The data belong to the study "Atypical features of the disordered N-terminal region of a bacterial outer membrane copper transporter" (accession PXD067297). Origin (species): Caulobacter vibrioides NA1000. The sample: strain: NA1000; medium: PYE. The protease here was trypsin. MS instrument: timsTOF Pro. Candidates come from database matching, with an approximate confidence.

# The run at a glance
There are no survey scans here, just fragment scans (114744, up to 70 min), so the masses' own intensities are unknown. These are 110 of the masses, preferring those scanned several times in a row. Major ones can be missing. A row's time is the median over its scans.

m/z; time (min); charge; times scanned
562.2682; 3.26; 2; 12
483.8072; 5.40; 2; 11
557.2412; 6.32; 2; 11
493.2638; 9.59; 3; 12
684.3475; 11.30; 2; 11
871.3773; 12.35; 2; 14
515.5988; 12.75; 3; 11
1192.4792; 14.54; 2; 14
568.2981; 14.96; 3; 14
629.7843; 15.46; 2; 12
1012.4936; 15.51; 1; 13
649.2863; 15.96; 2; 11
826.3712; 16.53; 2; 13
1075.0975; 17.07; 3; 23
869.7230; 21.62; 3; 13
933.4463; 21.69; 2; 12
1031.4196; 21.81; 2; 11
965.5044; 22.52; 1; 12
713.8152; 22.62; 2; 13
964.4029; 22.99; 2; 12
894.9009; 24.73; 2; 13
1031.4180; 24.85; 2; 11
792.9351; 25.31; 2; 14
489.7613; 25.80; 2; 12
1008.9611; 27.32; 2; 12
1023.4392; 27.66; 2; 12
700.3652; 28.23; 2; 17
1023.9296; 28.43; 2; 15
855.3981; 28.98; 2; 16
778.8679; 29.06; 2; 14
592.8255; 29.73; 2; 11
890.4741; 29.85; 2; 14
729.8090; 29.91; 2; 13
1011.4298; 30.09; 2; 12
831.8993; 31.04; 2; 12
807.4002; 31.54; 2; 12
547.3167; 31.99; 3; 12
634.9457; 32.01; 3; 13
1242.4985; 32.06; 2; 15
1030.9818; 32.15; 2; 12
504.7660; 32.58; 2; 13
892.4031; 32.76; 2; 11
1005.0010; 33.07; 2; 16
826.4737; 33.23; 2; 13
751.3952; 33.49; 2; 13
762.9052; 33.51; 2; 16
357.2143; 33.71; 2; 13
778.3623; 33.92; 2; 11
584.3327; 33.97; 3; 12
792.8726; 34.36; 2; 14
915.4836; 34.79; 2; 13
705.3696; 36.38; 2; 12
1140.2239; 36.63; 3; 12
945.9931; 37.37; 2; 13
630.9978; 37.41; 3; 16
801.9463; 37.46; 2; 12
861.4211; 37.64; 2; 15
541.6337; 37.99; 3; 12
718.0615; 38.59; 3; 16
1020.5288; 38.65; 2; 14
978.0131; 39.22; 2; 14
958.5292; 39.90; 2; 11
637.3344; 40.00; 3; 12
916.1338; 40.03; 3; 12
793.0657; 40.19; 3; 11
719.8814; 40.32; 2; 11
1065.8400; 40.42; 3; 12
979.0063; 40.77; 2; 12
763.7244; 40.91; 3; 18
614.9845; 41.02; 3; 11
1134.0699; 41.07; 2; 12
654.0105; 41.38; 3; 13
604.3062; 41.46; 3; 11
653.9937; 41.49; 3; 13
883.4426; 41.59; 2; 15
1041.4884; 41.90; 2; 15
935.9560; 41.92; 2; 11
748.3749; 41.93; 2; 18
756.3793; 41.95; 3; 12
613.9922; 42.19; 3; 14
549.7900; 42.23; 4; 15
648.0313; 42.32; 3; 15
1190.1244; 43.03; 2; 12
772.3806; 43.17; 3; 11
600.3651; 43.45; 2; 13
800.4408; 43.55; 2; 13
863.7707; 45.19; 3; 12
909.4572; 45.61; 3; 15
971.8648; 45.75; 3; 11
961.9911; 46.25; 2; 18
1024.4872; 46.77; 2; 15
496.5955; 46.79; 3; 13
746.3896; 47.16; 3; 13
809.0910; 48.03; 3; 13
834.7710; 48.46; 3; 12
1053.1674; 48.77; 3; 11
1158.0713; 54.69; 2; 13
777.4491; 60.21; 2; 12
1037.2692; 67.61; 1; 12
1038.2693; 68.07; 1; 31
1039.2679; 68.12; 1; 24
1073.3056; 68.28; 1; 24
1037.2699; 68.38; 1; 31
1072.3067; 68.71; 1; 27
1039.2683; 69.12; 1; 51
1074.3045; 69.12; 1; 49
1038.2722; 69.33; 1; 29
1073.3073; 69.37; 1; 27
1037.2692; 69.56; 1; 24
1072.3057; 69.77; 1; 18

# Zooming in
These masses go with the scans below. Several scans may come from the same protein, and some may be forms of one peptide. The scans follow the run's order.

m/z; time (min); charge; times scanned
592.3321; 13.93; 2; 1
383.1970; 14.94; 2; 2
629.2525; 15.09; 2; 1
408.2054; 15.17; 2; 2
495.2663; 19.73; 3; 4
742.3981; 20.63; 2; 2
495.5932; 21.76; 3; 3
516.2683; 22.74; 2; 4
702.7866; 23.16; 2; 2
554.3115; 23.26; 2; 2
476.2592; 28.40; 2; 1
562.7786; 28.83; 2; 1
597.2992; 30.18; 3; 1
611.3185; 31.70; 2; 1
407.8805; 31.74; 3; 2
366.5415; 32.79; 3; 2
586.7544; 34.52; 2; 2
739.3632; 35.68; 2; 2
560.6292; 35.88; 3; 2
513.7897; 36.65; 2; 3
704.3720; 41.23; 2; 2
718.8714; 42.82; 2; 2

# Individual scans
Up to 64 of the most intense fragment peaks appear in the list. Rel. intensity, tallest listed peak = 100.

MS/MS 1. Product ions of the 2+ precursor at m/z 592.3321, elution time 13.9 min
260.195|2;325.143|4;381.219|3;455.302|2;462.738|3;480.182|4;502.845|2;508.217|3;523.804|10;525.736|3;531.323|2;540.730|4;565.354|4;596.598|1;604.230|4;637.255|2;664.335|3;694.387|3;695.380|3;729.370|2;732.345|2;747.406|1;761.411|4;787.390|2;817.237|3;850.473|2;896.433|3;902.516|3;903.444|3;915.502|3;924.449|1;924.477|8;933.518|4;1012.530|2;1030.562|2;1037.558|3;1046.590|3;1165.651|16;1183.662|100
Ion assignments:
- y2, 260.195
- b8++, 462.738
- y9++, 523.804
- y6, 694.387
- b7, 761.411
- y7, 850.473
- b8, 924.477
- b9, 1037.558
- y9, 1046.590
- p, 1183.662
Interpretation: HPVRPSSYLK, 99%

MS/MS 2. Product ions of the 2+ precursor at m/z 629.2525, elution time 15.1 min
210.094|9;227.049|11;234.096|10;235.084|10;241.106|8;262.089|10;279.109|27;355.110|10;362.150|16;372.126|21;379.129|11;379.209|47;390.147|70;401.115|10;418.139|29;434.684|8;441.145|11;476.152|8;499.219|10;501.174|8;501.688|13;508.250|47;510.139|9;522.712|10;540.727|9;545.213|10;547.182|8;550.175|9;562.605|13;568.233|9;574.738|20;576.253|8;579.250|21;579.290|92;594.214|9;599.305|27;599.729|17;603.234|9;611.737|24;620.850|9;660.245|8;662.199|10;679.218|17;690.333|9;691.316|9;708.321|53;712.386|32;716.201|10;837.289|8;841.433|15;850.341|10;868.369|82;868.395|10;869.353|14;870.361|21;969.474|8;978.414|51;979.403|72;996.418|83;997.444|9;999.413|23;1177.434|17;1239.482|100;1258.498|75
Ion assignments:
- b2, 262.089
- a3, 362.150
- b3-H2O, 372.126
- y3, 379.209
- b3, 390.147
- int QC[Carbamidomethyl]E, 418.139
- y7++, 434.684
- y4, 508.250
- y9-NH3++, 540.727
- b4, 550.175
- y5, 579.290
- b5-NH3, 662.199
- b5, 679.218
- y6-H2O, 690.333
- y6-NH3, 691.316
- y6, 708.321
- y7-H2O, 850.341
- y7, 868.369
- y8-H2O, 978.414
- y8-NH3, 979.403
- y8, 996.418
Interpretation: C[Carbamidomethyl]TQC[Carbamidomethyl]EAEGFR, 99%

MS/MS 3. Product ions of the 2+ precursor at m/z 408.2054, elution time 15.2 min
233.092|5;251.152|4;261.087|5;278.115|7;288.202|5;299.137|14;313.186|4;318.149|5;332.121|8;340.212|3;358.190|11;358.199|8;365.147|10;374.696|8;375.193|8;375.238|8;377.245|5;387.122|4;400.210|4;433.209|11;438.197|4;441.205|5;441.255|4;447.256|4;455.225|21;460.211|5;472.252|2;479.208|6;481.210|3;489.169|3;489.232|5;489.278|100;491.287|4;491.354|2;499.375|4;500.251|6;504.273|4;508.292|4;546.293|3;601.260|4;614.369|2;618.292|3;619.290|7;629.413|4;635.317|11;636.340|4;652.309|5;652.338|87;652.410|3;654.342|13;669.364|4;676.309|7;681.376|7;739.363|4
Ion assignments: none
Interpretation: no reliable match

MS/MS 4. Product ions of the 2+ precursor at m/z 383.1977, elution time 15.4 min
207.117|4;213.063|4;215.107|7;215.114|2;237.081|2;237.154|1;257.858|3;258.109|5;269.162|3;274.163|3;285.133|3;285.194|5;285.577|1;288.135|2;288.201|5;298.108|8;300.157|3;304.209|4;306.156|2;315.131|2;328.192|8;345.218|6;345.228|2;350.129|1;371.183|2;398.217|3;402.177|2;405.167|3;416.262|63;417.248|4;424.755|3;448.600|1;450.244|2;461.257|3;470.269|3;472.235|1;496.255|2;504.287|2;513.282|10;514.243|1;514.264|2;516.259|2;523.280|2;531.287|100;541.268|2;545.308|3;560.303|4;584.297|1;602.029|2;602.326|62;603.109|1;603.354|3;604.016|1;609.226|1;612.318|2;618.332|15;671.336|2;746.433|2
Ion assignments:
- a2, 207.117
- y2-NH3, 215.114
- int ADA, 258.109
- int DAL, 300.157
- y3-NH3, 328.192
- y3, 345.228
- b3, 350.129
- y4, 416.262
- y5-H2O, 513.282
- y5-NH3, 514.264
- y5, 531.287
- y6, 602.326
Interpretation: YADALGR, 98%

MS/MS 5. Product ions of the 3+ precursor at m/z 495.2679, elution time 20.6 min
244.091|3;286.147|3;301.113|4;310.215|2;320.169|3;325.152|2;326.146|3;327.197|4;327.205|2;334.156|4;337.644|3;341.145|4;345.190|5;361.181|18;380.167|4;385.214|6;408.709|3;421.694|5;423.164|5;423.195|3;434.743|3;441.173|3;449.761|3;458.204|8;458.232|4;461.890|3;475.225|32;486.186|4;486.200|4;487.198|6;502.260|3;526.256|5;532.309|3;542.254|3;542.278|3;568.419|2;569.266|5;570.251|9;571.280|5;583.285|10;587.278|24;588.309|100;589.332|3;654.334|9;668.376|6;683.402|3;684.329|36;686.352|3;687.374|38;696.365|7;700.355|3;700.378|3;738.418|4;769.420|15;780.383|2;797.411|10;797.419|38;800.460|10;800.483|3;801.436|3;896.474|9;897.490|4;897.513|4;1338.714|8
Ion assignments:
- int NE, 244.091
- y2-H2O, 286.147
- int NGE, 301.113
- b7-NH3++, 334.156
- int NEP, 341.145
- y3, 361.181
- y4-NH3, 458.204
- b5, 458.232
- y4, 475.225
- b6-H2O, 569.266
- b6-NH3, 570.251
- y5-NH3, 571.280
- b6, 587.278
- y5, 588.309
- b7, 684.329
- y6, 687.374
- a8, 769.420
- b8-NH3, 780.383
- b8, 797.419
- y7, 800.460
- b9, 896.474
- y8, 897.513
Interpretation: TGGKNEPLVLNGER, 99%

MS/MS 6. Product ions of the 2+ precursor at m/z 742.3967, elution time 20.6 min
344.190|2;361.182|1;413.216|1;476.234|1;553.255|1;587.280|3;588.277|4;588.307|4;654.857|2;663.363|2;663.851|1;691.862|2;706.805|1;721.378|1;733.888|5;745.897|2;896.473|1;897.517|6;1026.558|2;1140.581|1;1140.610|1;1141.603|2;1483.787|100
The same neutral mass as scan 5, at another charge and at about the same time. Shared peaks include that scan's b6, b9, y3, y5 and y8.
Ion assignments:
- b4, 344.190
- y3, 361.182
- b6, 587.280
- y5, 588.307
- y12-NH3++, 654.857
- y12++, 663.363
- y13++, 691.862
- p-NH3++, 733.888
- b9, 896.473
- y8, 897.517
- y9, 1026.558
- y10, 1140.610
- p, 1483.787
Interpretation: TGGKNEPLVLNGER, 99%

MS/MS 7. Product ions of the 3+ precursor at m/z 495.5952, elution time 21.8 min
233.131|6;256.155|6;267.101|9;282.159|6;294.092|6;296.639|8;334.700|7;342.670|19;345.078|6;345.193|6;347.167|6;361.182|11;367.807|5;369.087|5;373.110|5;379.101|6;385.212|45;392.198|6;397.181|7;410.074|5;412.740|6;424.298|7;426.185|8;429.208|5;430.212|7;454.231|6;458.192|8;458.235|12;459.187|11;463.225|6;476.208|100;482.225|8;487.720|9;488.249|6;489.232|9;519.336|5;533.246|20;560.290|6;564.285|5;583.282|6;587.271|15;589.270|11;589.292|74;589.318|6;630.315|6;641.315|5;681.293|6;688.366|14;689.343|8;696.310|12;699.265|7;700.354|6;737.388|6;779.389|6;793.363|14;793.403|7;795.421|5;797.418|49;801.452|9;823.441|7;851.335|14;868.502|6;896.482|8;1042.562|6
Against scan 5, this peptide measures about 0.98 Da heavier. The peaks in common include scan 5's b5, b6, b8, b9 and y3. Shifted by that mass: that scan's y4 to 476.208, y5 to 589.292, y6 to 688.366, y7 to 801.452.
Ion assignments:
- b7++, 342.670
- y3, 361.182
- int GKNE, 429.208
- int NEPL, 454.231
- y4-H2O, 458.192
- b5, 458.235
- y4-NH3, 459.187
- y4, 476.208
- b6, 587.271
- y5, 589.292
- y6, 688.366
- b8, 797.418
- y7, 801.452
- b9, 896.482
Interpretation: TGGKNEPLVLN[Deamidated]GER, 98%

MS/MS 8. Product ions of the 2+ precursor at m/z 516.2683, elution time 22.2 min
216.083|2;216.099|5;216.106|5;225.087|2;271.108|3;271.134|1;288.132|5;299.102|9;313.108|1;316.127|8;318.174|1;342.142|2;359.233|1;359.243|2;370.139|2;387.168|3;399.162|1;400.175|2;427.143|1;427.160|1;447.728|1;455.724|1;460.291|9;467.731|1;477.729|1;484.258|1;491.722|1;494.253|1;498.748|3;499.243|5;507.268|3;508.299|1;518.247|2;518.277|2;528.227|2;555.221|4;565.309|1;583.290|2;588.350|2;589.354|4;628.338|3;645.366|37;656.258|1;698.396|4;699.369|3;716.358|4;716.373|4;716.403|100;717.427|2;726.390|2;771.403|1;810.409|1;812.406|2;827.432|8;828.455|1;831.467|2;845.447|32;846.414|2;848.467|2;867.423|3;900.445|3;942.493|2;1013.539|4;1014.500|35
Ion assignments:
- a2, 288.132
- b2, 316.127
- y3, 359.243
- b3, 387.168
- y4, 460.291
- p-H2O++, 507.268
- b5-NH3, 555.221
- y5, 588.350
- y6-NH3, 628.338
- y6, 645.366
- b6-NH3, 656.258
- y7-H2O, 698.396
- y7-NH3, 699.369
- y7, 716.403
- y8-H2O, 827.432
- y8, 845.447
Interpretation: WEAGQTLAR, 99%

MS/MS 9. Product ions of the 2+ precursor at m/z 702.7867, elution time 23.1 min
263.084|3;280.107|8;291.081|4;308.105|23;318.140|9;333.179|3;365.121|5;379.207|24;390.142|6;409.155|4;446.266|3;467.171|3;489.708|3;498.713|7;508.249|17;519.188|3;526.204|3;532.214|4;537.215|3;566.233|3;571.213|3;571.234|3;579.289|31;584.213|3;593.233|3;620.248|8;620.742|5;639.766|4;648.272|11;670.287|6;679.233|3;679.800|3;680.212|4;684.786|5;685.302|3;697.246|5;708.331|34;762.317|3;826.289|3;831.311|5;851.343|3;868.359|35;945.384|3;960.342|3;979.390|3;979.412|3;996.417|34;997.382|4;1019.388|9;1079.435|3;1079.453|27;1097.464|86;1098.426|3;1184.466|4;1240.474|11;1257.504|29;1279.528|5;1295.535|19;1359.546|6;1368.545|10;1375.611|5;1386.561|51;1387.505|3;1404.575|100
Against scan 2, this peptide measures about 147.07 Da heavier. Recurring here: scan 2's y3, y4, y5, y6, y7 and y8. Shifted by that mass: scan 2's b2 to 409.155 (b3 here), b3 to 537.215 (b4 here), b4 to 697.246 (b5 here), b5 to 826.289 (b6 here).
Ion assignments:
- a2, 280.107
- b2, 308.105
- y3, 379.207
- int C[Carbamidomethyl]TQ, 390.142
- b3, 409.155
- y8-H2O++, 489.708
- y8++, 498.713
- y4, 508.249
- int TQC[Carbamidomethyl]E, 519.188
- b4, 537.215
- y5, 579.289
- y10-H2O++, 620.248
- y10-NH3++, 620.742
- b5-H2O, 679.233
- b5-NH3, 680.212
- b5, 697.246
- y6, 708.331
- b6, 826.289
- y7-NH3, 851.343
- y7, 868.359
- y8-NH3, 979.390
- y8, 996.417
- y9-H2O, 1079.453
- y9, 1097.464
- y10-NH3, 1240.474
- y10, 1257.504
- p, 1404.575
Interpretation: FC[Carbamidomethyl]TQC[Carbamidomethyl]EAEGFR, 99%

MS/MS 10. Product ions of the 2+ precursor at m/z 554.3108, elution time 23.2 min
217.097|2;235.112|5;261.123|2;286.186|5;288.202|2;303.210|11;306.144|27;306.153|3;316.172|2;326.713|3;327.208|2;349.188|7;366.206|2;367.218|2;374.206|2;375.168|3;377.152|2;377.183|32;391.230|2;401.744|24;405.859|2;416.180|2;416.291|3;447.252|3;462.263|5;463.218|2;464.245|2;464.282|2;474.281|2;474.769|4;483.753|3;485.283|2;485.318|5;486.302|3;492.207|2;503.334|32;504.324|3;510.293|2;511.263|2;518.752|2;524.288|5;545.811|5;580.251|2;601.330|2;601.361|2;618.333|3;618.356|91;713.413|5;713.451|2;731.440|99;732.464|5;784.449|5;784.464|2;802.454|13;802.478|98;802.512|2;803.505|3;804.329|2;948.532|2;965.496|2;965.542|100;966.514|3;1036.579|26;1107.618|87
Ion assignments:
- y2-NH3, 286.186
- y2, 303.210
- b3, 306.144
- a4, 349.188
- b4, 377.183
- y7++, 401.744
- int YALD, 463.218
- y4-H2O, 485.318
- y4-NH3, 486.302
- y4, 503.334
- y5-NH3, 601.330
- y5, 618.356
- y6, 731.440
- y7-H2O, 784.464
- y7, 802.478
- y8, 965.542
- y9, 1036.579
- p, 1107.618
Interpretation: AAYALDSLKR, 99%

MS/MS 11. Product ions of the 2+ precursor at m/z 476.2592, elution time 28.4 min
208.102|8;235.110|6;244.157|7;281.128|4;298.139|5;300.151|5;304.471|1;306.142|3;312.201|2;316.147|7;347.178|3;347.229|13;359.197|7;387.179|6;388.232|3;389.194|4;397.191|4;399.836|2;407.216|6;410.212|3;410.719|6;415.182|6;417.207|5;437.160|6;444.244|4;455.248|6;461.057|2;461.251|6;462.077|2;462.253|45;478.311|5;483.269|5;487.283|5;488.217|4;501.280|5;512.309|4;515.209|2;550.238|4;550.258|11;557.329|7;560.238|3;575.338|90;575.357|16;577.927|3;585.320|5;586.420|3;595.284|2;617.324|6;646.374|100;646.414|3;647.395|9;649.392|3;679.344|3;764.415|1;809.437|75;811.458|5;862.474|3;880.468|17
Relative to scan 10, the neutral mass is about 156.10 Da lighter. Recurring here: scan 10's b3. Shifted by that mass: scan 10's y4 to 347.229 (y3 here), y5 to 462.253 (y4 here), y6 to 575.338 (y5 here), y7 to 646.374 (y6 here), y8 to 809.437 (y7 here).
Ion assignments:
- int LDS-H2O, 298.139
- int ALD, 300.151
- b3, 306.142
- int LDS, 316.147
- y3, 347.229
- y4-H2O, 444.244
- y4, 462.253
- y5-H2O, 557.329
- y5, 575.338
- y6, 646.374
- y7, 809.437
- y8-H2O, 862.474
- y8, 880.468
Interpretation: AAYALDSLK, 99%

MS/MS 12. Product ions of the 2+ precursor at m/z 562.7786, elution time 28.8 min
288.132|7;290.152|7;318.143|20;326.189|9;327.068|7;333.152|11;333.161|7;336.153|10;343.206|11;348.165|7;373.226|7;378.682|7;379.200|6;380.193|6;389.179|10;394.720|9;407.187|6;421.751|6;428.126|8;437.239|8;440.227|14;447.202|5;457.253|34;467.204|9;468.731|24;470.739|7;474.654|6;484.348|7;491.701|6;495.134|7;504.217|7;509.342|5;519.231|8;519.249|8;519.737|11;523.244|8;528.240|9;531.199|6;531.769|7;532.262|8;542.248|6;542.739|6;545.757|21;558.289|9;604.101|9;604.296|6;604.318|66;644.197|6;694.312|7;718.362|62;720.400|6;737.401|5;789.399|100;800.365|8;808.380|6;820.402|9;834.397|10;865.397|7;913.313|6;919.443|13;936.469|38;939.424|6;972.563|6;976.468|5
Ion assignments:
- b3-H2O, 318.143
- int FAN, 333.152
- b3, 336.153
- y3, 343.206
- b4-H2O, 389.179
- b4, 407.187
- y4-NH3, 440.227
- y4, 457.253
- y8++, 468.731
- b5-NH3, 504.217
- y5, 604.318
- y6, 718.362
- y7, 789.399
- y8-NH3, 919.443
- y8, 936.469
Interpretation: STFANFNPAR, 99%

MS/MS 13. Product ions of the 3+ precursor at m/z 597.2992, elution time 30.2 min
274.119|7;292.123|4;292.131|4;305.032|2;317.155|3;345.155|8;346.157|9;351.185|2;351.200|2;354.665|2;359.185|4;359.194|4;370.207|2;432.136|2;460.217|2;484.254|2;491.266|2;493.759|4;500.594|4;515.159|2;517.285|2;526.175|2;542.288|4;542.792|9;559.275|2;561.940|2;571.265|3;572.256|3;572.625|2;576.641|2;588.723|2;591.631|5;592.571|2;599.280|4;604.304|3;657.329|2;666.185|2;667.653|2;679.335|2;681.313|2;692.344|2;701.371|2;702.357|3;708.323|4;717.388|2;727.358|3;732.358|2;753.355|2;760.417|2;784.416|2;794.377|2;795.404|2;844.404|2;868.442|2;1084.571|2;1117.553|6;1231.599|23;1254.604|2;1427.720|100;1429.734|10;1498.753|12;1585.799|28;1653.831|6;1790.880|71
Ion assignments:
- b3-H2O, 274.119
- b3, 292.131
- b4-H2O, 345.155
- y6++, 351.185
- b5, 460.217
- y10++, 559.275
- p-NH3+++, 591.631
- y12-NH3++, 657.329
- y6, 701.371
- y10, 1117.553
- y11, 1231.599
- y13, 1427.720
- y14, 1498.753
- y15, 1585.799
Interpretation: GFSAPVNLSTDARPSDR, 90%

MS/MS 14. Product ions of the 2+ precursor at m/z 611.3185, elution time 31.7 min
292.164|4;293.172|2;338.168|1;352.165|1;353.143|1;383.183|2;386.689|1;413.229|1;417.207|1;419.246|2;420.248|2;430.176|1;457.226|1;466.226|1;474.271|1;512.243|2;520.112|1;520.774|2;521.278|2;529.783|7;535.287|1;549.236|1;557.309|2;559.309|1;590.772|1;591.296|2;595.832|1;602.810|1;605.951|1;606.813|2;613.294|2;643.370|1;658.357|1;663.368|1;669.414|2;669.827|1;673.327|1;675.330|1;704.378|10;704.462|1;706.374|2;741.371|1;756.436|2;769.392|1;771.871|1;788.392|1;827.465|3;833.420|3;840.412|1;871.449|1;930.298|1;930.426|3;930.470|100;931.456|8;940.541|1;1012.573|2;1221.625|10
Ion assignments:
- b2, 292.164
- y7++, 417.207
- y3, 419.246
- y8-NH3++, 457.226
- y9-H2O++, 520.774
- y9-NH3++, 521.278
- y9++, 529.783
- y5, 591.296
- p-NH3++, 602.810
- y6, 704.378
- y7, 833.420
- y8, 930.470
- p, 1221.625
Interpretation: YKPELGDLMR, 99%

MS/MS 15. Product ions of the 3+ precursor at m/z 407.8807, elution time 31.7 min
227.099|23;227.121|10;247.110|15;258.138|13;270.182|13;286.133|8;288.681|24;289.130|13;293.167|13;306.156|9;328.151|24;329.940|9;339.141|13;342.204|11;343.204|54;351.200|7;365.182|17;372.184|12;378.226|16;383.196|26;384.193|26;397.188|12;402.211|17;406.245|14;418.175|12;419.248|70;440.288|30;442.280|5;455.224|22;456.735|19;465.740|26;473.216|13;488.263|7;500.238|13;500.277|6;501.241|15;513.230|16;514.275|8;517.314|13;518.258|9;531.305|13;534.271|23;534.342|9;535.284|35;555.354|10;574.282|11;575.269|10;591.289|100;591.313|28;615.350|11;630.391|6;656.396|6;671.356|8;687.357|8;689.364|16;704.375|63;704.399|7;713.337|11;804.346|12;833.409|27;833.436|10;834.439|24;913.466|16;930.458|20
Same neutral mass as scan 14, at another charge and at about the same time. The peaks in common include that scan's y3, y5, y6, y7 and y8.
Ion assignments:
- y2-NH3, 289.130
- y2, 306.156
- p-NH3+++, 402.211
- y3, 419.248
- y8-H2O++, 456.735
- y8++, 465.740
- b4-NH3, 501.241
- b4, 518.258
- y4, 534.271
- y5, 591.289
- y6-NH3, 687.357
- y6, 704.375
- y7, 833.409
- y8, 930.458
Interpretation: YKPELGDLMR, 99%

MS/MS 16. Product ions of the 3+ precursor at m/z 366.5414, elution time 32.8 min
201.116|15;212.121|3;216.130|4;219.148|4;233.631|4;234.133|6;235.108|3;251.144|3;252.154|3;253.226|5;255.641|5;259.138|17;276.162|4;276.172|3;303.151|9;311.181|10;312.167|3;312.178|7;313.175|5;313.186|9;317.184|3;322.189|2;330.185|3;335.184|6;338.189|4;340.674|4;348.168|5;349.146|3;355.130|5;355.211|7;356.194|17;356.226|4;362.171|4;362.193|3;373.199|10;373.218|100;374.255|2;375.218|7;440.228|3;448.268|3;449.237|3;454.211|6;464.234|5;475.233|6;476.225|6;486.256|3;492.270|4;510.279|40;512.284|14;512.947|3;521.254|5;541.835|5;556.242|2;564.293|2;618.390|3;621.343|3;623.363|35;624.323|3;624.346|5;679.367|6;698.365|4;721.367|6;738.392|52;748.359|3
Ion assignments:
- y4++, 255.641
- y2-NH3, 259.138
- y2, 276.162
- y3-H2O, 355.211
- y3-NH3, 356.194
- int VFD, 362.171
- y3, 373.218
- y4-H2O, 492.270
- y4, 510.279
- y5, 623.363
- y6-NH3, 721.367
- y6, 738.392
Interpretation: LVFDLHPTR, 99%

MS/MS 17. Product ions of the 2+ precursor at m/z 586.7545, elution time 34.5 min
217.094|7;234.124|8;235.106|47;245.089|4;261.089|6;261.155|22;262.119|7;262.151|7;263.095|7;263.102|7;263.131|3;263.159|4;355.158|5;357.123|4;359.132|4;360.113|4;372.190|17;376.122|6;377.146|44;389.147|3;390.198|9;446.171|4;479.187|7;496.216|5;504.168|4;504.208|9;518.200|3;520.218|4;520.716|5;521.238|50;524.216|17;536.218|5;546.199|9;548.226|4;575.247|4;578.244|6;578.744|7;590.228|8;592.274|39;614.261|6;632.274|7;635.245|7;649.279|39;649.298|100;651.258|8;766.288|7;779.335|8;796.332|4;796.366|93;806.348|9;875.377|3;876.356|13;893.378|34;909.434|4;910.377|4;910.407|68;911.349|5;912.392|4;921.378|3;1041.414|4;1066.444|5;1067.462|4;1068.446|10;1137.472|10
Ion assignments:
- int FN-CO, 234.124
- a2, 235.106
- b2-H2O, 245.089
- int ME, 261.089
- y2, 261.155
- int FN, 262.119
- b2, 263.102
- b3-H2O, 359.132
- y3-H2O, 372.190
- b3, 377.146
- int GAME, 389.147
- y3, 390.198
- int AMEN, 446.171
- a4, 496.216
- y4-NH3, 504.208
- y4, 521.238
- b4, 524.216
- y5-NH3, 575.247
- p-NH3++, 578.244
- p-NH3++ isotope, 578.744
- y5, 592.274
- y6-NH3, 632.274
- b6-NH3, 635.245
- y6, 649.298
- b7-NH3, 766.288
- y7-NH3, 779.335
- y7, 796.366
- y8-NH3, 893.378
- y8, 910.407
Interpretation: DFNFGAMENK, 99%

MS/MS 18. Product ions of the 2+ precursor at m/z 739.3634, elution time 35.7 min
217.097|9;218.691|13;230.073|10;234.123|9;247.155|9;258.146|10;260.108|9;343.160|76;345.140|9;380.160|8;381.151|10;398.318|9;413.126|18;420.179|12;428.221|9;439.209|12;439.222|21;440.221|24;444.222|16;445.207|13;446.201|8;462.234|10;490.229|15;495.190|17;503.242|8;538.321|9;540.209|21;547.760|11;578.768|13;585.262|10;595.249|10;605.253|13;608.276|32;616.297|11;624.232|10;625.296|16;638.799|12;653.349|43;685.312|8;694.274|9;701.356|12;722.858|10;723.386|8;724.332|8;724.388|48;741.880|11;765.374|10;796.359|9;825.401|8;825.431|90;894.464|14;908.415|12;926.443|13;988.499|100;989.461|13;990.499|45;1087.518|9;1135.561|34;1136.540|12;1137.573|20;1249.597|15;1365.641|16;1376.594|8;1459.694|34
Ion assignments:
- y2-H2O, 258.146
- b3, 343.160
- y3, 439.222
- a4, 462.234
- b4, 490.229
- int DNFY, 540.209
- y10-H2O++, 616.297
- y10++, 625.296
- y5, 653.349
- y6, 724.388
- y7, 825.431
- b8-H2O, 908.415
- y8, 988.499
- y9, 1135.561
- y10, 1249.597
Interpretation: IDNFYTATIYEK, 99%

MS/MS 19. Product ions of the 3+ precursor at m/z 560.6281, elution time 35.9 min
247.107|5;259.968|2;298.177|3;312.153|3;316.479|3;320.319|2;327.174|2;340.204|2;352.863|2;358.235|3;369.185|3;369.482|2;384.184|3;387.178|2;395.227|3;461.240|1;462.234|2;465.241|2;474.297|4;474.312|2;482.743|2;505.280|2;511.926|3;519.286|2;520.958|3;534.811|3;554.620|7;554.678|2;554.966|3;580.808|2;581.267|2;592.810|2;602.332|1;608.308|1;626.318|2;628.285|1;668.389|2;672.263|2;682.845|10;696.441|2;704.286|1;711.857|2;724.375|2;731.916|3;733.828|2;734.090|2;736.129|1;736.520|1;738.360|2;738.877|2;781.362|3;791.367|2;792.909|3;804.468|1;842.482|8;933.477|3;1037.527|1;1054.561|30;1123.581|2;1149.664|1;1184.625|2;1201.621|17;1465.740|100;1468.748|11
Ion assignments:
- b3-H2O, 298.177
- int PDV, 312.153
- int PDR, 369.185
- b4-H2O, 461.240
- y4, 474.297
- p-H2O+++, 554.620
- int PDRPD, 581.267
- y10-NH3++, 592.810
- b5-H2O, 608.308
- b5, 626.318
- y11++, 682.845
- y12-H2O++, 724.375
- y7, 842.482
- y9-NH3, 1037.527
- y9, 1054.561
- y10, 1201.621
- y12, 1465.740
Interpretation: TITYFPDRPDVLSR, 90%

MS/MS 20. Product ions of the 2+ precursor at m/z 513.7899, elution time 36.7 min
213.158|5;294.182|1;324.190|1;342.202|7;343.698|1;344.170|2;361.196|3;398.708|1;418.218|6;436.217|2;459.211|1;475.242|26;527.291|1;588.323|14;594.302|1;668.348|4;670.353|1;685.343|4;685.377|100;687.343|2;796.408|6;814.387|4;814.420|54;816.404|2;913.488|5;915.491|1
Ion assignments:
- b2, 213.158
- b3-H2O, 324.190
- b3, 342.202
- y2-NH3, 344.170
- y2, 361.196
- y7-H2O++, 398.708
- y3, 418.218
- y4, 475.242
- y5, 588.323
- y6-NH3, 668.348
- y6, 685.377
- y7-H2O, 796.408
- y7, 814.420
- y8, 913.488
Interpretation: LVEPLGGWR, 99%

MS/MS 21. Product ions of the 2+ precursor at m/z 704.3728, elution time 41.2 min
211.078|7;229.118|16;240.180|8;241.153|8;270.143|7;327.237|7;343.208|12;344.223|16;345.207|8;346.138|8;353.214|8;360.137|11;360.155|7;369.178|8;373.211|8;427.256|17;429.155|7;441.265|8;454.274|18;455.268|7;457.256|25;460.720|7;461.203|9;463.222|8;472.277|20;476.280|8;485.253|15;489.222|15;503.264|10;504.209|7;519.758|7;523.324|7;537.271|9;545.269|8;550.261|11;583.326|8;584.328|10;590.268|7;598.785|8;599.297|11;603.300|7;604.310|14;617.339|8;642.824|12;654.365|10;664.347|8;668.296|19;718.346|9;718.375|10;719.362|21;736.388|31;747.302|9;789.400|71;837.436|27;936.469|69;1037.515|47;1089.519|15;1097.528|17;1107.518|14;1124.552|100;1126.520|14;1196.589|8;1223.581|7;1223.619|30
Against scan 12, the neutral mass is about 283.19 Da heavier. Shared peaks include scan 12's y3, y4, y6, y7 and y8.
Ion assignments:
- y3, 343.208
- b4-H2O, 353.214
- b5-H2O, 454.274
- y4, 457.256
- b5, 472.277
- y11-H2O++, 603.300
- y6, 718.375
- y7, 789.400
- y8, 936.469
- y9, 1037.515
- y10-NH3, 1107.518
- y10, 1124.552
- y11, 1223.619
Interpretation: ALVSTFANFNPAR, 99%

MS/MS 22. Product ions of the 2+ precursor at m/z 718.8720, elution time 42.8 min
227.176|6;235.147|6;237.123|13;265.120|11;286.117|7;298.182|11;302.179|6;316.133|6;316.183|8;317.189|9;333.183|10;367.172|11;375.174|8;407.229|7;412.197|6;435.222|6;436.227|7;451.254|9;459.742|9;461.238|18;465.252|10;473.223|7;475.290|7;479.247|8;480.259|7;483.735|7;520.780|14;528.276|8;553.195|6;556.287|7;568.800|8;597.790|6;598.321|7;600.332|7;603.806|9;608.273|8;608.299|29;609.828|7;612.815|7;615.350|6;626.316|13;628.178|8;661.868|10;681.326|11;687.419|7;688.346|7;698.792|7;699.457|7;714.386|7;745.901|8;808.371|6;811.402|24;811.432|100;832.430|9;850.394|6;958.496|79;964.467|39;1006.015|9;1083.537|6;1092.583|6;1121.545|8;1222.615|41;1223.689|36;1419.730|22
Relative to scan 19, the neutral mass is about 243.13 Da lighter. The peaks in common include that scan's b5. Moved by the same mass: scan 19's y9 to 811.432 (y7 here), y10 to 958.496 (y8 here), y12 to 1222.615 (y10 here).
Ion assignments:
- b3-H2O, 298.182
- b3, 316.183
- a4, 451.254
- b4-H2O, 461.238
- b4, 479.247
- a5, 598.321
- b5-H2O, 608.299
- b5, 626.316
- y6, 714.386
- y7, 811.432
- y8, 958.496
- y9, 1121.545
- y10, 1222.615
Interpretation: TITYFPDRPDVL, 85% or anything else, 15%

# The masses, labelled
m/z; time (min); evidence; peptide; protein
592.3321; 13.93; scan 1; HPVRPSSYLK; pepN
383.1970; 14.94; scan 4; YADALGR; pepN
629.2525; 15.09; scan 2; C[Carbamidomethyl]TQC[Carbamidomethyl]EAEGFR; pepN
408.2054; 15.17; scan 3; unlabelled; -
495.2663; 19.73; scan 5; TGGKNEPLVLNGER; pepN
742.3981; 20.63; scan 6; TGGKNEPLVLNGER; pepN
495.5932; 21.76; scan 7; TGGKNEPLVLN[Deamidated]GER; pepN
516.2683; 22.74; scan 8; WEAGQTLAR; pepN
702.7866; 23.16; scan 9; FC[Carbamidomethyl]TQC[Carbamidomethyl]EAEGFR; pepN
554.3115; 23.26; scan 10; AAYALDSLKR; pepN
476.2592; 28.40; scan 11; AAYALDSLK; pepN
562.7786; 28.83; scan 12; STFANFNPAR; pepN
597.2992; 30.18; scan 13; GFSAPVNLSTDARPSDR; pepN
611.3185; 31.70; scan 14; YKPELGDLMR; pepN
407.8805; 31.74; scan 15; YKPELGDLMR; pepN
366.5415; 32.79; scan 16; LVFDLHPTR; pepN
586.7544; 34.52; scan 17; DFNFGAMENK; pepN
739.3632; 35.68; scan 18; IDNFYTATIYEK; pepN
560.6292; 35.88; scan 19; TITYFPDRPDVLSR; pepN
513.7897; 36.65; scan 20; LVEPLGGWR; pepN
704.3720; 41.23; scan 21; ALVSTFANFNPAR; pepN
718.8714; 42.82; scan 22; TITYFPDRPDVL; pepN

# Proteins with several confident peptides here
- Scans 1, 2, 4, 5, 6, 7, 8, 9, 10, 11, 12, 13, 14, 15, 16, 17, 18, 19, 20, 21 and 22: 18 peptides of Aminopeptidase N (pepN, P37893). These scans cover residues 26-34, 46-59, 119-143, 225-234, 259-268, 364-385, 530-546, 560-568, 587-593, 777-789, 819-827 and 829-838 of its 863 residues.